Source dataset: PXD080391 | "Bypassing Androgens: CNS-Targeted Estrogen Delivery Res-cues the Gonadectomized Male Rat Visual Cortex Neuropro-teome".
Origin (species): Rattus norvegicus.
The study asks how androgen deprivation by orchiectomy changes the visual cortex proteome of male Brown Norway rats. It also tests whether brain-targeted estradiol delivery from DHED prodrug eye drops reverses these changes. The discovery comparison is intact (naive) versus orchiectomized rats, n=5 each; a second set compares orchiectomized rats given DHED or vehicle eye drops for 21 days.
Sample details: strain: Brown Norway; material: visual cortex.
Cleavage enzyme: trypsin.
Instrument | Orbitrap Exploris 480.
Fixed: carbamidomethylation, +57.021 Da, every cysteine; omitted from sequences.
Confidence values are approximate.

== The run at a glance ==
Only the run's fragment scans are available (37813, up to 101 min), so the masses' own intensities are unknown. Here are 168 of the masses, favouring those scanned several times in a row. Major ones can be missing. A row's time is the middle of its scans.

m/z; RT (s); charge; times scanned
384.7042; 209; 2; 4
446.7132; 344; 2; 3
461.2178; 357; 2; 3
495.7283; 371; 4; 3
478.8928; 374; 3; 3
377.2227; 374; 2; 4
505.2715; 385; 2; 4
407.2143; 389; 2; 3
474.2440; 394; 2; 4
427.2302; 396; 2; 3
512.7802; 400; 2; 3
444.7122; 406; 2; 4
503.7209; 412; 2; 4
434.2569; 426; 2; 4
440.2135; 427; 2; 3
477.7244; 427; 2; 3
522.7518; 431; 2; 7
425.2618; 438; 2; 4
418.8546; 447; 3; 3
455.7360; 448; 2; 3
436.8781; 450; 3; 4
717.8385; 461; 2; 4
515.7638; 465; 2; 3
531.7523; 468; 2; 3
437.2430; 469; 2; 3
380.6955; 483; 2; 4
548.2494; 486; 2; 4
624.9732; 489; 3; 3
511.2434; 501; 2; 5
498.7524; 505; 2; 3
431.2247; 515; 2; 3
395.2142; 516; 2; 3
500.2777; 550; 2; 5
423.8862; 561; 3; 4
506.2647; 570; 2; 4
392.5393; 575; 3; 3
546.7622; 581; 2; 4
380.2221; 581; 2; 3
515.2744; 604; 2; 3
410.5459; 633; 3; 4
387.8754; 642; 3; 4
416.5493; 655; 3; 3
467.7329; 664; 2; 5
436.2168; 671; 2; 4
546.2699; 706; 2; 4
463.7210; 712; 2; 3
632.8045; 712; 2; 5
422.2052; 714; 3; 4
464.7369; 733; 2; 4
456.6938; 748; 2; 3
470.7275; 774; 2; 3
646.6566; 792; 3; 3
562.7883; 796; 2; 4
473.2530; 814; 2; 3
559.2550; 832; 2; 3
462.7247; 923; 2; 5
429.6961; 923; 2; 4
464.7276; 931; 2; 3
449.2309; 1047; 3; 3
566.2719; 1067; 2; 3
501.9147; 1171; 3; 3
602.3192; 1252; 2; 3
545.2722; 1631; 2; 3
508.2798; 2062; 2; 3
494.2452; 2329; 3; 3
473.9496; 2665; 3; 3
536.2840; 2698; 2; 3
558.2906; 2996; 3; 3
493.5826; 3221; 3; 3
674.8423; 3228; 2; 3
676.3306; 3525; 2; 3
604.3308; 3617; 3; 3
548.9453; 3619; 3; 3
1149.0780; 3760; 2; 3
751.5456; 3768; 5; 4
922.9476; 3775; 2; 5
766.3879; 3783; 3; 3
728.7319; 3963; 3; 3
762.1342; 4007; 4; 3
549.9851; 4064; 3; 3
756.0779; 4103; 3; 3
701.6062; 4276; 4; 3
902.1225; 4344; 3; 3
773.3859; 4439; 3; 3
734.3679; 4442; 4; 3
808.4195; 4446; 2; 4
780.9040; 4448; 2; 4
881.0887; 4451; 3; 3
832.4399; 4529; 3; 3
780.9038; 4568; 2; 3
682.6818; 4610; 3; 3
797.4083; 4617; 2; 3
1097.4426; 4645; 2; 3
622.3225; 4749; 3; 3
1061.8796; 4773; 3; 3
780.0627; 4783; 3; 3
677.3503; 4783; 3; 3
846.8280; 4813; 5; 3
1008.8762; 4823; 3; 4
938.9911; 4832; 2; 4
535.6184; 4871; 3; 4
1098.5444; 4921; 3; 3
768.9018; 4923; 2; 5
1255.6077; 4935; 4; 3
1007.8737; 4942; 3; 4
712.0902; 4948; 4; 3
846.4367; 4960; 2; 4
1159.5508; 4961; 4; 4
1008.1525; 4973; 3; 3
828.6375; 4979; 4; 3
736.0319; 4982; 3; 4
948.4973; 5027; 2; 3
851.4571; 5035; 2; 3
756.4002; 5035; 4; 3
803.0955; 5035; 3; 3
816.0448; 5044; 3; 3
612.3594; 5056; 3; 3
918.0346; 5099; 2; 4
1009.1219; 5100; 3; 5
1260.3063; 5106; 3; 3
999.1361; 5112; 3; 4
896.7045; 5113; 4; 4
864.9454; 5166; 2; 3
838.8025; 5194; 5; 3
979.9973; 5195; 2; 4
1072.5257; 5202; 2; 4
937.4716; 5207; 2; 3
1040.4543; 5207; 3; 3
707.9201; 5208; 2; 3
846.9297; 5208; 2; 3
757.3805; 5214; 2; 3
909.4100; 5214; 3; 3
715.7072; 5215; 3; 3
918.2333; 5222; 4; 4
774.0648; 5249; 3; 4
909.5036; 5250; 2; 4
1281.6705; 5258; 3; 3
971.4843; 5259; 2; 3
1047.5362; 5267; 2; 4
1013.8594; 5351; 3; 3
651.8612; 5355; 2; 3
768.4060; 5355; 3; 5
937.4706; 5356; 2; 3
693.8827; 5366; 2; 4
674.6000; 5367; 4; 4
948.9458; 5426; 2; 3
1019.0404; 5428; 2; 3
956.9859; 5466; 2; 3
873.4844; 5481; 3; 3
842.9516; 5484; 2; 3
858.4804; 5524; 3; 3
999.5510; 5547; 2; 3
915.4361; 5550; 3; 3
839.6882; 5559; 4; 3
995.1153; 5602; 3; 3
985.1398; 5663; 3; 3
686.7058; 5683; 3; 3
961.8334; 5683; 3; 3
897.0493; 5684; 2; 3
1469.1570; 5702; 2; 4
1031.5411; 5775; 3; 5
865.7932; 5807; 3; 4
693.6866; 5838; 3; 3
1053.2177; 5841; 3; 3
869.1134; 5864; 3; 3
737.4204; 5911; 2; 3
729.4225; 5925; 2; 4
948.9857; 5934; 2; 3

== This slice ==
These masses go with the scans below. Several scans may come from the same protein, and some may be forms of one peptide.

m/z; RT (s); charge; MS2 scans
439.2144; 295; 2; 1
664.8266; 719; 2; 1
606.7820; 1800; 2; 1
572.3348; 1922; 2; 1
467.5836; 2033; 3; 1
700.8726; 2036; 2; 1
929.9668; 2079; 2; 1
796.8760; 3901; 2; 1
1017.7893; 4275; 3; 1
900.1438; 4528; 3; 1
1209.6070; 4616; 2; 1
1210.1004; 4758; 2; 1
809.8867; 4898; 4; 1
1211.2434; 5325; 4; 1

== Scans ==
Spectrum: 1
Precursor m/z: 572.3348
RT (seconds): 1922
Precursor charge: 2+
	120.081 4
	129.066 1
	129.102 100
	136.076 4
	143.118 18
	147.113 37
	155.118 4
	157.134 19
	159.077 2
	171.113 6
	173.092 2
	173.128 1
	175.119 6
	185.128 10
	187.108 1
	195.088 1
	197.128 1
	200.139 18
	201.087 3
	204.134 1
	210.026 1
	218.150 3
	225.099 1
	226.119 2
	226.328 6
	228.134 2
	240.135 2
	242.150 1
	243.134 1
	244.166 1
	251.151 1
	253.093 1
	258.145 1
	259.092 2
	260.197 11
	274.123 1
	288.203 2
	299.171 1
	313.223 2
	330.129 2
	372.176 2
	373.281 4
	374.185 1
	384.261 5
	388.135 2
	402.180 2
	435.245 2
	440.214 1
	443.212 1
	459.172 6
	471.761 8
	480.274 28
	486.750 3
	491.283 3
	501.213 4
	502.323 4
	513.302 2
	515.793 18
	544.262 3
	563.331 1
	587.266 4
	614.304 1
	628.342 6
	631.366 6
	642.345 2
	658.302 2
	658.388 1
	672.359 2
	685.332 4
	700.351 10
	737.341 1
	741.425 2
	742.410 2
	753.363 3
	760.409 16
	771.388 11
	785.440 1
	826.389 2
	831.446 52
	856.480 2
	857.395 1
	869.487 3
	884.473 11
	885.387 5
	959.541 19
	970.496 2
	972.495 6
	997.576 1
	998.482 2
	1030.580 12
Fragment annotation: y1+ +K = 147.11, y2+ +I = 260.20, y3+ +L = 373.28, y4+ +E = 502.32, y5+ +E = 631.37, y6+ +E = 760.41, y7+ +A = 831.45, y8+ +K = 959.54, y8++ = 480.27, y9+ +A = 1030.58, y9++ = 515.79, b2+ +IA = 185.13, b3+ +K = 313.22, b4+ +A = 384.26, b5+ +E = 513.30, b6+ +E = 642.35, b7+ +E = 771.39, b8+ +L = 884.47, y1-H2O+ = 129.10, y8-NH3++ = 471.76, a2+ = 157.13, a8+ = 856.48, p-H2O++ = 563.33, internal-AE-CO = 173.09, internal-AK = 200.14, internal-AE = 201.09, internal-EL = 243.13, internal-EE = 259.09, internal-AEE = 330.13, internal-EEL = 372.18, internal-EEE = 388.14, internal-AEEE = 459.17
First choice: IAKAEEELIK, firm, 99%

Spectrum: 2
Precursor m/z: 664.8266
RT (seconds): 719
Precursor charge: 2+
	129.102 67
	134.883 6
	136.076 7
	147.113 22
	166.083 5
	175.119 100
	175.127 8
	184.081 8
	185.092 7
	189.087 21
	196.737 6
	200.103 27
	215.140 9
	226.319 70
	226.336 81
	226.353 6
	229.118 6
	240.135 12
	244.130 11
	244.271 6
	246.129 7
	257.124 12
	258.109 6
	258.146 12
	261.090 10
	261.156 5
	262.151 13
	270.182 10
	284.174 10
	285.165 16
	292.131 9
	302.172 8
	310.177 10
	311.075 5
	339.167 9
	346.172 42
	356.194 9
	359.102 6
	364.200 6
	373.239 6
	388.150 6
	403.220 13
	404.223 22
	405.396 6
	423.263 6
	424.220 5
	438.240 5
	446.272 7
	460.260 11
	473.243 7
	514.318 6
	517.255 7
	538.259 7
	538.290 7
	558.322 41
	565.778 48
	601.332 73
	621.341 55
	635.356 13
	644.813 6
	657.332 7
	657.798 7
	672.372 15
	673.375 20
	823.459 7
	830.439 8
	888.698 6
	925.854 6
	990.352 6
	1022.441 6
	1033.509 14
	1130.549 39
Fragment annotation: y1+ +K = 147.11, y2+ +N = 261.16, y4+ +KG = 446.27, y6+ +PE = 672.37, y8+ +SA = 830.44, b2+ +AQ = 200.10, y1-H2O+ = 129.10, y2-NH3+ = 244.13
First choice: AQPSDSAPEKGNK, good, 90%

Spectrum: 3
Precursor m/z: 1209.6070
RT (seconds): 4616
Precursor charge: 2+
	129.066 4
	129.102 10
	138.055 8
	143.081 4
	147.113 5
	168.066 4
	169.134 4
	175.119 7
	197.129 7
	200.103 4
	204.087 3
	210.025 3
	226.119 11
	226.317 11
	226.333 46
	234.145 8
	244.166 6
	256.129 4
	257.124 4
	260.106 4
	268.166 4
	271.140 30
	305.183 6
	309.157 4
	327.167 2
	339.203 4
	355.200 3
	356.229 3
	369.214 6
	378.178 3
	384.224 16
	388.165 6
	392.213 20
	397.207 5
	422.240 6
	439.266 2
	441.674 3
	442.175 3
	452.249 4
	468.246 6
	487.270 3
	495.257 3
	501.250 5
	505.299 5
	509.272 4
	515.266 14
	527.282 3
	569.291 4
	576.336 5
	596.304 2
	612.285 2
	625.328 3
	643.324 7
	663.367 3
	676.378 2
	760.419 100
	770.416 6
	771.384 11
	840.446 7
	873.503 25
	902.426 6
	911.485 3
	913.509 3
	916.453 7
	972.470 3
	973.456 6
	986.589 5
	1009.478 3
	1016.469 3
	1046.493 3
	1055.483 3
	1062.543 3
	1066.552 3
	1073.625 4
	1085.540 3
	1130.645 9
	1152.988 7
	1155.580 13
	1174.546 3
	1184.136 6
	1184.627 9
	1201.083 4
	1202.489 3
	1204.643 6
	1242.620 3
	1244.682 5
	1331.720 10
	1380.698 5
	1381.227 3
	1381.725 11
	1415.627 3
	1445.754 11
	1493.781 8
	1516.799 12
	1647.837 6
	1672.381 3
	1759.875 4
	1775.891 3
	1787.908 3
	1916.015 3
Fragment annotation: y1+ +K = 147.11, y2+ +S = 234.15, y3+ +A = 305.18, y4+ +S = 392.21, y5+ +L = 505.30, y6+ +A = 576.34, y7+ +S = 663.37, y8+ +P = 760.42, y9+ +L = 873.50, y10+ +I = 986.59, y11+ +S = 1073.63, y12+ +G = 1130.65, y13+ +N = 1244.68, y14+ +S = 1331.72, y15+ +N = 1445.75, y16+ +A = 1516.80, y17+ +M = 1647.84, y18+ +Q = 1775.89, b2+ +AA = 143.08, b3+ +Q = 271.14, b4+ +L = 384.22, b5+ +M = 515.27, b6+ +Q = 643.32, b7+ +Q = 771.38, b8+ +M = 902.43, b9+ +A = 973.46, b11+ +NS = 1174.55, y1-H2O+ = 129.10, y20-NH3++ = 1009.48, a4+ = 356.23, a5+ = 487.27, internal-AQ = 200.10, internal-PSA = 256.13, internal-QQ = 257.12, internal-MQ = 260.11, internal-LPSA = 369.21, internal-MQQ = 388.17, internal-QLMQ = 501.25, internal-PSALSA = 527.28
First choice: AAQLMQQMANSNGSILPSALSASK, firm, 99%

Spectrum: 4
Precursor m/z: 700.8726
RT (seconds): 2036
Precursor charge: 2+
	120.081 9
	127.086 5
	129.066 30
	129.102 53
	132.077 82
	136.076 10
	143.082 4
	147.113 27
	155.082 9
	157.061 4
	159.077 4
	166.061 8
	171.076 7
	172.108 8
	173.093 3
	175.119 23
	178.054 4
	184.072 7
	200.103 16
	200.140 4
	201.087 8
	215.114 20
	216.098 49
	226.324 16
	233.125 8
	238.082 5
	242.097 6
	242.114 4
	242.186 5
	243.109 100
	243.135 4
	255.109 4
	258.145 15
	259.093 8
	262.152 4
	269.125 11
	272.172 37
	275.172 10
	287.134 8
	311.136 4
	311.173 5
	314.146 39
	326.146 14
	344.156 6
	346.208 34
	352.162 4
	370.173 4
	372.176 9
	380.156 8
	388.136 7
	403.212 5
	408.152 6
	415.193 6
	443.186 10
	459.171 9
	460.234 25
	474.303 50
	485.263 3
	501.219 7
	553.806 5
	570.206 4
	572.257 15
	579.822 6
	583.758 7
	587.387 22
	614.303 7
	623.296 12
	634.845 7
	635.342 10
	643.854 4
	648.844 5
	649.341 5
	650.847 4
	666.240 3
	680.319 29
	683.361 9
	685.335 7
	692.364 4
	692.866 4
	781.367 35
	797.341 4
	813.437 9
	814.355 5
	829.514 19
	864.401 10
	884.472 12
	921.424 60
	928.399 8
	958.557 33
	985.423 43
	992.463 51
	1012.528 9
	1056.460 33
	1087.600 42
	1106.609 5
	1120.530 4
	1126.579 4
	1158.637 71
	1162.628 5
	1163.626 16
Fragment annotation: y1+ +K = 147.11, y2+ +Q = 275.17, y3+ +A = 346.21, y4+ +K = 474.30, y5+ +I = 587.39, y7+ +EL = 829.51, y8+ +E = 958.56, y9+ +E = 1087.60, y10+ +A = 1158.64, y10++ = 579.82, y11++ +Q = 643.85, b2+ +NQ = 243.11, b3+ +A = 314.15, b4+ +E = 443.19, b7+ +EEL = 814.36, b10+ +IKA = 1126.58, y1-H2O+ = 129.10, y2-NH3+ = 258.15, y11-H2O++ = 634.85, y11-NH3++ = 635.34, a2+ = 215.11, p-NH3++ = 692.36, internal-EEL = 372.18, internal-EEE = 388.14, internal-AEEE = 459.17, internal-EELI = 485.26, internal-EEEL = 501.22, p-NH3++ 13C = 692.87
First choice: NQAEEELIKAQK, firm, 99%
Probable second peptide in the scan: GASQAGM[+15.9949]TGYGMPR (2+), giving b2+ = 129.07, y1+ = 175.12, b3+ = 216.10, y2+ = 272.17, b4+ = 344.16, y3+ = 403.21, b5+ = 415.19, y4+ = 460.23, y5+ = 623.30, y6+ = 680.32, y7+ = 781.37, y8+ = 928.40, y9+ = 985.42, y10+ = 1056.46

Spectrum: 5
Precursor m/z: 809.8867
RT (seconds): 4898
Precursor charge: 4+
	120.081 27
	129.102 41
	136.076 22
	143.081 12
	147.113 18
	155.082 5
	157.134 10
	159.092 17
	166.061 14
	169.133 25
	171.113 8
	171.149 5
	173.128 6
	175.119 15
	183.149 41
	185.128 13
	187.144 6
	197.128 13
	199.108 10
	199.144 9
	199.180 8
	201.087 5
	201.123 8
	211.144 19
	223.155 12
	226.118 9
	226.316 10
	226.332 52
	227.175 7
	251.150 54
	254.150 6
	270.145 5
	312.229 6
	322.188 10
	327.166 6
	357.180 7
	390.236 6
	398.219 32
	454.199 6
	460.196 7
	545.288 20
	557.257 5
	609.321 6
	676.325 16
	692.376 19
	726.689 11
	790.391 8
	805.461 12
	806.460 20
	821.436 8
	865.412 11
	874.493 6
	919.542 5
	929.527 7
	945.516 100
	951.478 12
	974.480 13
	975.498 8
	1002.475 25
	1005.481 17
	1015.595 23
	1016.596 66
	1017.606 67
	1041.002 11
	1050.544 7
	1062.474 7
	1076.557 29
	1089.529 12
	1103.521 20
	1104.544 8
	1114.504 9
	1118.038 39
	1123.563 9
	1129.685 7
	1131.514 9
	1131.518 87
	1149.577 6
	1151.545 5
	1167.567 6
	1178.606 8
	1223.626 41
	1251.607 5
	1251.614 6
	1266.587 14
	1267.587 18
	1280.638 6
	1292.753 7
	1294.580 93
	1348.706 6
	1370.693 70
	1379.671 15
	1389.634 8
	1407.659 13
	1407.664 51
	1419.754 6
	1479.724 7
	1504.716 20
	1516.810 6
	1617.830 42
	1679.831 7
Fragment annotation: y1+ +R = 175.12, y7+ = 790.39, y9+ +GK = 975.50, y10+ +E = 1104.54, y11+ +F = 1251.61, y13+ +DL = 1479.72, y15+ +TV = 1679.83, y20++ = 1151.55, b2+ +AA = 143.08, b20++ = 1131.52, immonium F = 120.08, immonium Y = 136.08
First choice: AAEDYGVTKTDMFQTVDLFEGKDMAAVQR, good, 90%
Probable second peptide in the scan: TPAGLQVLNDYLADK (2+), giving y1+ = 147.11, b2+ = 199.11, b3+ = 270.15, b4+ = 327.17, y5+ = 609.32, y8+ = 951.48, y9+ = 1050.54, y10+ = 1178.61, y12+ = 1348.71, y13+ = 1419.75

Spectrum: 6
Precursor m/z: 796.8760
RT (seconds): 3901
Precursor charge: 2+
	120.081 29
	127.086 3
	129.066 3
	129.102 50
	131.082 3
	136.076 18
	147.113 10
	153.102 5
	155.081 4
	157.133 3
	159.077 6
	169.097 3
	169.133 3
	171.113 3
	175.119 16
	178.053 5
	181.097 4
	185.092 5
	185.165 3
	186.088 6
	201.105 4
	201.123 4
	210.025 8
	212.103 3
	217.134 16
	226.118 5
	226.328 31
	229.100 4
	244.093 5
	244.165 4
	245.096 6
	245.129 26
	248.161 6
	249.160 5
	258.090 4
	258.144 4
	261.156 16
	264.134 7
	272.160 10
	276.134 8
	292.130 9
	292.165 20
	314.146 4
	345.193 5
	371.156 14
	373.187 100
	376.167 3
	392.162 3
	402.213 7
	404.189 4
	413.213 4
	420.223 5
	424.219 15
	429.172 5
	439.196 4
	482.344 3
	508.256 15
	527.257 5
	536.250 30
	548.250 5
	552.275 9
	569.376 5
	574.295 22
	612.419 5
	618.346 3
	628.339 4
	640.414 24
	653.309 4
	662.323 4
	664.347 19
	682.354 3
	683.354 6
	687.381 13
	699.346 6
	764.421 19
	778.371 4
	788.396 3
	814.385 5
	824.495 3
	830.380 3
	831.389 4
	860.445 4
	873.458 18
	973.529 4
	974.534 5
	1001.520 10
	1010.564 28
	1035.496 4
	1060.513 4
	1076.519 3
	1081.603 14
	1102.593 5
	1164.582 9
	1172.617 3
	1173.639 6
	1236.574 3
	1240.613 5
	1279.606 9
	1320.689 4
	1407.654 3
Fragment annotation: y1+ +R = 175.12, y3+ +ND = 404.19, y5+ +GL = 574.30, y6+ +I = 687.38, y7+ +W = 873.46, y8+ +Q = 1001.52, y9+ +Y = 1164.58, y10+ +D = 1279.61, y11+ +Q = 1407.65, b2+ +NA = 186.09, b3+ +Q = 314.15, b4+ +D = 429.17, immonium Y = 136.08
First choice: NAQDYQWIGLNDR, good, 90%
Probable second peptide in the scan: SALFAQLNQGEAITK (2+), giving y1+ = 147.11, b2+ = 159.08, y2+ = 248.16, b3+ = 272.16, y6+ = 618.35, y8+ = 860.45, y9+ = 973.53

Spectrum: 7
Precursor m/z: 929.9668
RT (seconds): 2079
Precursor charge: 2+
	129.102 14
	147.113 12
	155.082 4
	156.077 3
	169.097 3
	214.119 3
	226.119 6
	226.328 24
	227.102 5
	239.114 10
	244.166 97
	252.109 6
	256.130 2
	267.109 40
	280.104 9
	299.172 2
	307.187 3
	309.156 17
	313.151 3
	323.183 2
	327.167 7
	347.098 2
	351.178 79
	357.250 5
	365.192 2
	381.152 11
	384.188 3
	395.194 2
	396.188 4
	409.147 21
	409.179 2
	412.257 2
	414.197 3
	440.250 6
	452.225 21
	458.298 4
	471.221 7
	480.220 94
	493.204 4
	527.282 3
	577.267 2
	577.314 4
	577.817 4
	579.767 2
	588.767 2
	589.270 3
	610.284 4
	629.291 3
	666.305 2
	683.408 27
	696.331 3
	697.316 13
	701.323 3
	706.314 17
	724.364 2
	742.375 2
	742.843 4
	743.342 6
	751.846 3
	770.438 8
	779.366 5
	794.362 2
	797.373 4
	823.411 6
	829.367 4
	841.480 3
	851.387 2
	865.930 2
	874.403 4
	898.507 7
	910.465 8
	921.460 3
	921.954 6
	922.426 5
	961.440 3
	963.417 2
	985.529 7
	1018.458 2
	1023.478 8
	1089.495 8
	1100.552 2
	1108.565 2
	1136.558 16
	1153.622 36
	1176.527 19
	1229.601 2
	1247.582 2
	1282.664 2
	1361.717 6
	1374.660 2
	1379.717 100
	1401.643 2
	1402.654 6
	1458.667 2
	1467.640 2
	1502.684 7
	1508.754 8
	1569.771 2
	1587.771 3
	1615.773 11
Fragment annotation: y1+ +K = 147.11, y2+ +P = 244.17, y3+ +I = 357.25, y4+ +T = 458.30, y7+ +PGA = 683.41, y8+ +S = 770.44, y9+ +A = 841.48, y10+ +G = 898.51, y11+ +S = 985.53, y13+ +PA = 1153.62, y13++ = 577.31, y14+ +E = 1282.66, y15+ +P = 1379.72, y16+ +E = 1508.75, y17++ +H = 823.41, b2+ +VN = 214.12, b3+ +H = 351.18, b4+ +E = 480.22, b5+ +P = 577.27, b6+ +E = 706.31, b8+ +PA = 874.40, b9+ +S = 961.44, b10+ +G = 1018.46, b11+ +A = 1089.50, b12+ +S = 1176.53, b12++ = 588.77, b15+ +PGA = 1401.64, b15++ = 701.32, b16+ +T = 1502.68, b16++ = 751.85, b17+ +I = 1615.77, y1-H2O+ = 129.10, y15-H2O+ = 1361.72, b12-H2O++ = 579.77, b16-H2O++ = 742.84, a3+ = 323.18, a4+ = 452.23, a17+ = 1587.77, p-NH3++ = 921.46, internal-PG = 155.08, internal-PA = 169.10, internal-PGA = 226.12, internal-EP = 227.10, internal-HE-CO = 239.11, internal-NH = 252.11, internal-PAS = 256.13, internal-HE = 267.11, internal-PASG = 313.15, internal-PGAT = 327.17, internal-NHE = 381.15, internal-PASGA = 384.19, internal-PEPA = 395.19, internal-PGATI = 440.25, internal-PASGAS = 471.22, internal-HEPE = 493.20, y13++ 13C = 577.82, b12++ 13C = 589.27, b16-H2O++ 13C = 743.34, p-NH3++ 13C = 921.95
First choice: VNHEPEPASGASPGATIPK, firm, 99%

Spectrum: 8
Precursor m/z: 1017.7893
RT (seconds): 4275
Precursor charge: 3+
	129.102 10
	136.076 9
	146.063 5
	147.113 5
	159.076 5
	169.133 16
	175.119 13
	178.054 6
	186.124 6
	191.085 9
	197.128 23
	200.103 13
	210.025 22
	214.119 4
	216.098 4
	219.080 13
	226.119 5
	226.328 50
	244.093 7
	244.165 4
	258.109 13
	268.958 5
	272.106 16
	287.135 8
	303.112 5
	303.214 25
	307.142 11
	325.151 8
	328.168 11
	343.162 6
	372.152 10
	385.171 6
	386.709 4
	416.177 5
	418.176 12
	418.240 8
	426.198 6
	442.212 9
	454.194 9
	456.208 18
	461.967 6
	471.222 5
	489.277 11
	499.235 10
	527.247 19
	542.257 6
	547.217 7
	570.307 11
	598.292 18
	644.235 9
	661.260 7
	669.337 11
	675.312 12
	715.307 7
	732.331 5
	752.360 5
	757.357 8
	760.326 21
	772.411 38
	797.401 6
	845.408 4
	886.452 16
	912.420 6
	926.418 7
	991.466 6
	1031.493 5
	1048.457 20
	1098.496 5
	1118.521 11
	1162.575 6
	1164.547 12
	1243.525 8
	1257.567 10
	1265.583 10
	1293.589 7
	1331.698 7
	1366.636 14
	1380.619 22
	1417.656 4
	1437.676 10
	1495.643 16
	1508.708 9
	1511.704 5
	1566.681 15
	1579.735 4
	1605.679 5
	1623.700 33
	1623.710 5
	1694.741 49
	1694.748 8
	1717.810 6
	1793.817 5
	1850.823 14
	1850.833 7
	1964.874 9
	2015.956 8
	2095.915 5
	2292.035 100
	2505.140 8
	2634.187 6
Fragment annotation: y1+ +K = 147.11, y2+ +R = 303.21, y3+ +D = 418.24, y4+ +A = 489.28, y6+ +PW = 772.41, y6++ = 386.71, y7+ +N = 886.45, y9+ +DY = 1164.55, y10+ +E = 1293.59, y11+ +S = 1380.62, y12+ +D = 1495.64, y13+ +A = 1566.68, y14+ +G = 1623.70, y15+ +A = 1694.74, y16+ +V = 1793.82, y17+ +G = 1850.83, y18+ +N = 1964.87, y19+ +M = 2095.92, y19++ = 1048.46, y21+ +PV = 2292.04, y23+ +NV = 2505.14, y24+ +E = 2634.19, b2+ +MS = 219.08, b4+ +AQ = 418.18, b5+ +E = 547.22, b6+ +N = 661.26, b7+ +V = 760.33, y1-H2O+ = 129.10, y14-H2O+ = 1605.68, b3-H2O+ = 272.11, b6-NH3+ = 644.24, a2+ = 191.09, a7+ = 732.33, internal-SA = 159.08, internal-VP-CO = 169.13, internal-NV-CO = 186.12, internal-VP = 197.13, internal-AQ = 200.10, internal-NV = 214.12, internal-EN-CO = 216.10, internal-EN = 244.09, internal-QE = 258.11, internal-SAQ = 287.14, internal-MNG = 303.11, internal-ENV-H2O = 325.15, internal-PVM = 328.17, internal-ENV = 343.16, internal-QEN = 372.15, internal-SAQE = 416.18, internal-PVMN = 442.21, internal-QENV = 471.22, internal-PVMNG = 499.24, immonium Y = 136.08
First choice: MSAQENVPVMNGVAGADSEDYNPWADRK, firm, 99%

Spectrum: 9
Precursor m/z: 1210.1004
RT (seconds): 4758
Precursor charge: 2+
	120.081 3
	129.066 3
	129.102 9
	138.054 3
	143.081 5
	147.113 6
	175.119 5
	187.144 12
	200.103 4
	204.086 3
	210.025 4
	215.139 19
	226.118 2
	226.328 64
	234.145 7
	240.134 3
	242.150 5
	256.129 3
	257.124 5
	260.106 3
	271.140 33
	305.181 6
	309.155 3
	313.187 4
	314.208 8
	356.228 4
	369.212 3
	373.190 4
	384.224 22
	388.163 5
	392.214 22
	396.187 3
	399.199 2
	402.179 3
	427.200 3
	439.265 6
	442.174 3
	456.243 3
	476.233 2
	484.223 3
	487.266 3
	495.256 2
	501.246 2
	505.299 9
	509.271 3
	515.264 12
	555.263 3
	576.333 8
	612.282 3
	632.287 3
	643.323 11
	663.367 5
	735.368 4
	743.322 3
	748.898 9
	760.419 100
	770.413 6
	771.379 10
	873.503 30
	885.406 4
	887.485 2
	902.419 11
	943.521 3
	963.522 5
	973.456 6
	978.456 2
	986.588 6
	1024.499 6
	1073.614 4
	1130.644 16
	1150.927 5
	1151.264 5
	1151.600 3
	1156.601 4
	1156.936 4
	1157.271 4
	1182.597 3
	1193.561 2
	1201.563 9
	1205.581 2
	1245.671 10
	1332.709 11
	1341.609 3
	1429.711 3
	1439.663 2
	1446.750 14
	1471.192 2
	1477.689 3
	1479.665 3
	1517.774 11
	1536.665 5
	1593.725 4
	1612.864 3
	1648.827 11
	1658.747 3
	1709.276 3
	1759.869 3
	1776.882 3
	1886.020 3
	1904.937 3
Relative to scan 3, the neutral mass is about 0.99 Da heavier. The peaks in common include scan 3's y5+, y6+, y7+, y8+, y9+, y10+, y11+ and y12+. Shifted by that mass: that scan's y13+ to 1245.67, y14+ to 1332.71, y15+ to 1446.75, y16+ to 1517.77, y17+ to 1648.83.
Fragment annotation: y1+ +K = 147.11, y2+ +S = 234.15, y3+ +A = 305.18, y4+ +S = 392.21, y5+ +L = 505.30, y6+ +A = 576.33, y7+ +S = 663.37, y8+ +P = 760.42, y9+ +L = 873.50, y10+ +I = 986.59, y11+ +S = 1073.61, y12+ +G = 1130.64, y13+ +N[+0.9840] = 1245.67, y14+ +S = 1332.71, y15+ +N = 1446.75, y16+ +A = 1517.77, y17+ +M = 1648.83, y18+ +Q = 1776.88, y19+ +Q = 1904.94, b2+ +AA = 143.08, b3+ +Q = 271.14, b4+ +L = 384.22, b5+ +M = 515.26, b6+ +Q = 643.32, b7+ +Q = 771.38, b8+ +M = 902.42, b9+ +A = 973.46, y1-H2O+ = 129.10, y15-NH3+ = 1429.71, a4+ = 356.23, a5+ = 487.27, internal-AQ = 200.10, internal-QL = 242.15, internal-PSA = 256.13, internal-QQ = 257.12, internal-MQ = 260.11, internal-AQL = 313.19, internal-SIL = 314.21, internal-LPSA = 369.21, internal-QLM = 373.19, internal-MQQ = 388.16, internal-PSALS = 456.24, internal-QLMQ = 501.25
First choice: AAQLMQQMANSN[+0.9840]GSILPSALSASK, firm, 99%

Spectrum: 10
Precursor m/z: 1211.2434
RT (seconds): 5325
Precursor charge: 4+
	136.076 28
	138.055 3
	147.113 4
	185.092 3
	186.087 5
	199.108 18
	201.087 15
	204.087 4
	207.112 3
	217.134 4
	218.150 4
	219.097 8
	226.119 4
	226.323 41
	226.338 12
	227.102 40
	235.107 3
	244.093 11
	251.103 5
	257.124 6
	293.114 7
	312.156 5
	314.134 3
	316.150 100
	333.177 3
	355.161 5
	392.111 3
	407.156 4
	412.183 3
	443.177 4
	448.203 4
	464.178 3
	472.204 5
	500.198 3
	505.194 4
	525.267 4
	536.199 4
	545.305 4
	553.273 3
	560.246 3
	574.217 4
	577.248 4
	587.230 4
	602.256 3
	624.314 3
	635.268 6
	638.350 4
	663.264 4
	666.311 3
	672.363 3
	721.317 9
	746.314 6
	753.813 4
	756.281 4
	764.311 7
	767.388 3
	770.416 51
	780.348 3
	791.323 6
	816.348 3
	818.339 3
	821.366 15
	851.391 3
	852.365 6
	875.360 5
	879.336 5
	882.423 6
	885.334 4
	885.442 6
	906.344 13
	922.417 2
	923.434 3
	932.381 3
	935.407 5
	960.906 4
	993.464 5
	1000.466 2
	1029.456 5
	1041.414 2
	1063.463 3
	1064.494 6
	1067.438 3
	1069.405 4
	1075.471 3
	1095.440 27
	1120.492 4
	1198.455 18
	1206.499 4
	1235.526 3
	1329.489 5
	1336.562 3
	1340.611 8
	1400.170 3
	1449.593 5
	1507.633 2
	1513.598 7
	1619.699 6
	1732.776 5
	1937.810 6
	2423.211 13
Fragment annotation: nothing assigned
First choice: no peptide assigned

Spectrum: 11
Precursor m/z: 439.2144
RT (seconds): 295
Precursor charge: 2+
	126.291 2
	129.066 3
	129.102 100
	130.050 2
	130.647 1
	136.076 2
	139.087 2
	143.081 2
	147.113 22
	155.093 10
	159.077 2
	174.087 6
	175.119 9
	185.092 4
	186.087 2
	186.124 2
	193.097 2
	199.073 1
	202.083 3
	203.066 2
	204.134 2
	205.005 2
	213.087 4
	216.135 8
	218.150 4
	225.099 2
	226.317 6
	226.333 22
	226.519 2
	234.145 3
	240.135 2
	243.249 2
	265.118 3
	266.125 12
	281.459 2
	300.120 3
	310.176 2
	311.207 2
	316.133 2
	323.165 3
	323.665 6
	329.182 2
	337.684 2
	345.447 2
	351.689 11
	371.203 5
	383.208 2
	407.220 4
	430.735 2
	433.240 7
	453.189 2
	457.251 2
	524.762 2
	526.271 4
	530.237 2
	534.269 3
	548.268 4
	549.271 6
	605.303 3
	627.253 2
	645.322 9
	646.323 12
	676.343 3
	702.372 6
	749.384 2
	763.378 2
Fragment annotation: y1+ +K = 147.11, y2+ +S = 234.15, y3+ +H = 371.20, y4+ +Y = 534.27, y5+ +A = 605.30, y6+ +A = 676.34, y7+ +S = 763.38, b2+ +NS = 202.08, y1-H2O+ = 129.10, y2-H2O+ = 216.14, b6-NH3+ = 627.25, a2+ = 174.09, immonium Y = 136.08
First choice: NSAAYHSK, good, 90%

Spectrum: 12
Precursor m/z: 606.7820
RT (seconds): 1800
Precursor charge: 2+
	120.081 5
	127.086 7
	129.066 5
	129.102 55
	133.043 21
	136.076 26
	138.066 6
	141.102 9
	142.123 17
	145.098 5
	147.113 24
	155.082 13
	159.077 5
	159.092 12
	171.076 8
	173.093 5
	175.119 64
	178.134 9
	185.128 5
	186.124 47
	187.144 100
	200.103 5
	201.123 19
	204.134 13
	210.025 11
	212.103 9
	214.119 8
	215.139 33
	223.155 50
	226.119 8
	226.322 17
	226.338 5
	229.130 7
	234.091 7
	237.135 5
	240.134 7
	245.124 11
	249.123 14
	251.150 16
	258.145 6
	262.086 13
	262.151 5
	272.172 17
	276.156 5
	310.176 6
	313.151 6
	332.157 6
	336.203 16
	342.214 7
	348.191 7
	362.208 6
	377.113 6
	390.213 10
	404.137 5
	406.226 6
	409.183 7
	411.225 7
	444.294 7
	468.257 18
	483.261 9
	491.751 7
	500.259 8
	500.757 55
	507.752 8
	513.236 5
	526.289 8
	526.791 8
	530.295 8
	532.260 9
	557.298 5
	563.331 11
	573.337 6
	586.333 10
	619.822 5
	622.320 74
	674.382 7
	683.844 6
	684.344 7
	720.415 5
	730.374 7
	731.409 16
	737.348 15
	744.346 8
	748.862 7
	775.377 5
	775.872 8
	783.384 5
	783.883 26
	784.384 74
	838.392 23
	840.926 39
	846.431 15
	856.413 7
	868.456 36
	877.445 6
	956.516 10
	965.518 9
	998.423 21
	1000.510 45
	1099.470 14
Fragment annotation: y1+ +K = 147.11, y2+ +Y = 310.18, y3+ +T = 411.23, y5+ +PN = 622.32, y6+ +D = 737.35, y7+ +T = 838.39, y8+ +C = 998.42, y9+ +T = 1099.47, b2+ +IT = 215.14, y1-H2O+ = 129.10, a2+ = 187.14, internal-PNT = 313.15, internal-CTD = 377.11, immonium C(cam) = 133.04, immonium Y = 136.08
First choice: ITCTDPNTYK, firm, 99%

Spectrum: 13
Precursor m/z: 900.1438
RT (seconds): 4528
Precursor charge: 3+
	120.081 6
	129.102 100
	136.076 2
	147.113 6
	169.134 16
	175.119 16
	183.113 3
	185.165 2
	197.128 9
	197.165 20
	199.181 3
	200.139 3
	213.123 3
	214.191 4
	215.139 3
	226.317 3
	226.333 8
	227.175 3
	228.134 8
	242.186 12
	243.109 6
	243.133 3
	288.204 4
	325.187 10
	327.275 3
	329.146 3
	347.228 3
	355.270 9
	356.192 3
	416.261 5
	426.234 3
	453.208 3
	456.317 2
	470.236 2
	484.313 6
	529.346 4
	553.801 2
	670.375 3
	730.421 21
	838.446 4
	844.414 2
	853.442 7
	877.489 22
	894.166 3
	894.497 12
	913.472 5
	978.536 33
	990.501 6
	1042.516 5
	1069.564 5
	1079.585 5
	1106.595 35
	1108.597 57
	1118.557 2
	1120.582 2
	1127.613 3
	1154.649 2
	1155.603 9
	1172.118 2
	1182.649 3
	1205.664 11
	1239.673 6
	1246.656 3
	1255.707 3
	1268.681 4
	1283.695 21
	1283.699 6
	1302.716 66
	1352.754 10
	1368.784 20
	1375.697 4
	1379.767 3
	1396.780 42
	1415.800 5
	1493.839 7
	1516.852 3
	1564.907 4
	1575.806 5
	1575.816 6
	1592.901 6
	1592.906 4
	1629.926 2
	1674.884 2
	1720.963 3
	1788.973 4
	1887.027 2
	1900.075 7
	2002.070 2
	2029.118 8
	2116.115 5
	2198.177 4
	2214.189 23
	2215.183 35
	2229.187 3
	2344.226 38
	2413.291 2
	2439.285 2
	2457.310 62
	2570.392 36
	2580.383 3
Fragment annotation: y1+ +K = 147.11, y3+ +TV = 347.23, y8+ = 853.44, y9+ +H = 990.50, y10+ +Q = 1118.56, y11+ +K = 1246.66, y12+ +E = 1375.70, y14+ +SL = 1575.82, y15+ +V = 1674.88, y17+ +VL = 1887.03, y18+ +D = 2002.07, y19+ +N = 2116.12, y20+ +L = 2229.19, y21++ +N = 1172.12, b2+ +LN = 228.13, b3+ +Q = 356.19, b4+ +N = 470.24, y1-H2O+ = 129.10, b4-NH3+ = 453.21, a2+ = 200.14, immonium F = 120.08
First choice: LNQNLNDVLVSLEKQHGSNTFTVK, good, 90%
Probable second peptide in the scan: KLLEGEENRITIPVQTFSNLQIR (3+), giving y1+ = 175.12, b2+ = 242.19, y2+ = 288.20, b3+ = 355.27, y3+ = 416.26, b4+ = 484.31, y4+ = 529.35, b6+ = 670.38, y6+ = 730.42, y7+ = 877.49, y8+ = 978.54, b9+ = 1069.56, y9+ = 1106.60, b10+ = 1182.65, y10+ = 1205.66, b11+ = 1283.70, y11+ = 1302.72, b12+ = 1396.78, y12+ = 1415.80, b13+ = 1493.84, y13+ = 1516.85, b14+ = 1592.90, y14+ = 1629.93, b15+ = 1720.96, y16+ = 1900.08, y17+ = 2029.12, y19+ = 2215.18, y20+ = 2344.23, y21+ = 2457.31, y22+ = 2570.39

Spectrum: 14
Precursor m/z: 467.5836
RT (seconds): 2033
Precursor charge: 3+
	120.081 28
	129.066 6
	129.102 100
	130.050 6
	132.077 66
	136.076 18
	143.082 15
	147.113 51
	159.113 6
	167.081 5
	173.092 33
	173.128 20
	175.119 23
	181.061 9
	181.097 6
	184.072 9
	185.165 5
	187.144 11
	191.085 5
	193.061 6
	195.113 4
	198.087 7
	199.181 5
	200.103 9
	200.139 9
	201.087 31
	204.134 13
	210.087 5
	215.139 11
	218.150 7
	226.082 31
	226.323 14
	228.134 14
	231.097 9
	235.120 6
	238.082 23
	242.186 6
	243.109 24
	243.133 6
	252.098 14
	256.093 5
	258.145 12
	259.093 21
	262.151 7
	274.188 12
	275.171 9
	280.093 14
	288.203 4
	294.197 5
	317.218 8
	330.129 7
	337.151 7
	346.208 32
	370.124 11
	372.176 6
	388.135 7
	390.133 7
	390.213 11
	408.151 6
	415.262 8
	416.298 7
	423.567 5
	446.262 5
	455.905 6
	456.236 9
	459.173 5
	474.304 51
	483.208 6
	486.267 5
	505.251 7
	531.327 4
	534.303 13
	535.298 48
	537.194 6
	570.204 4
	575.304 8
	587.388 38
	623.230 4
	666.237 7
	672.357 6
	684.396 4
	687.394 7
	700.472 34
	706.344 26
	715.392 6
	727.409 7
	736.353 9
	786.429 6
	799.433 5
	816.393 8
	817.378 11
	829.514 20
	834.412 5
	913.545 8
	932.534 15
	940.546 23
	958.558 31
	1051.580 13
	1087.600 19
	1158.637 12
Same neutral mass as scan 4, at another charge and at about the same time. The peaks in common include that scan's y2+, y3+, y4+, y5+, y7+, y8+, y9+ and y10+.
Fragment annotation: y1+ +K = 147.11, y2+ +Q = 275.17, y3+ +A = 346.21, y4+ +K = 474.30, y5+ +I = 587.39, y5++ = 294.20, y6+ +L = 700.47, y7+ +E = 829.51, y7++ = 415.26, y8+ +E = 958.56, y9+ +E = 1087.60, y10+ +A = 1158.64, b2+ +NQ = 243.11, y1-H2O+ = 129.10, y2-NH3+ = 258.15, y8-H2O+ = 940.55, y9-H2O++ = 535.30, b2-NH3+ = 226.08, internal-AEE = 330.13, internal-EEE-H2O = 370.12, internal-EEL = 372.18, internal-EEE = 388.14, internal-AEEE = 459.17
First choice: NQAEEELIKAQK, firm, 99%
Probable second peptide in the scan: VQMEELGK (2+), giving y2+ = 204.13, b2+ = 228.13, y3+ = 317.22, y4+ = 446.26, y5+ = 575.30, y6+ = 706.34

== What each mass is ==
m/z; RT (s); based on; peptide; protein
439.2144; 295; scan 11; NSAAYHSK; Baiap2
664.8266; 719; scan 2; AQPSDSAPEKGNK; Bin1
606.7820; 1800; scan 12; ITCTDPNTYK; Acan
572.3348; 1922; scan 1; IAKAEEELIK; a variant or close relative of Bin1
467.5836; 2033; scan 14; NQAEEELIKAQK; Bin1
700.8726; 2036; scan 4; NQAEEELIKAQK; Bin1
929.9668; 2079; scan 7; VNHEPEPASGASPGATIPK; Bin1
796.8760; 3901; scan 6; NAQDYQWIGLNDR; Acan
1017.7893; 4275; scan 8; MSAQENVPVMNGVAGADSEDYNPWADRK; Baiap2
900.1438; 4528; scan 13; LNQNLNDVLVSLEKQHGSNTFTVK; Bin1
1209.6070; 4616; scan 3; AAQLMQQMANSNGSILPSALSASK; Baiap2
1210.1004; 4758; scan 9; AAQLMQQMANSN[+0.9840]GSILPSALSASK; Baiap2
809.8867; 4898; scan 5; AAEDYGVTKTDMFQTVDLFEGKDMAAVQR; Tagln
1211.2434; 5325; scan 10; unknown; -

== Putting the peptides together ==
- Scans 1, 2, 4, 7, 13 and 14: 5 peptides of Myc box-dependent-interacting protein 1 (Bin1, O08839) or of its close relatives.
- Scans 3, 8, 9 and 11: 3 peptides of BAR/IMD domain-containing adapter protein 2 (Baiap2, Q6GMN2). These scans cover residues 207-214, 240-263 and 291-318 of its 535 residues.
- Scans 6 and 12: 2 peptides of Aggrecan core protein (Acan, P07897). These scans cover residues 1964-1976 and 2095-2104 of its 2124 residues.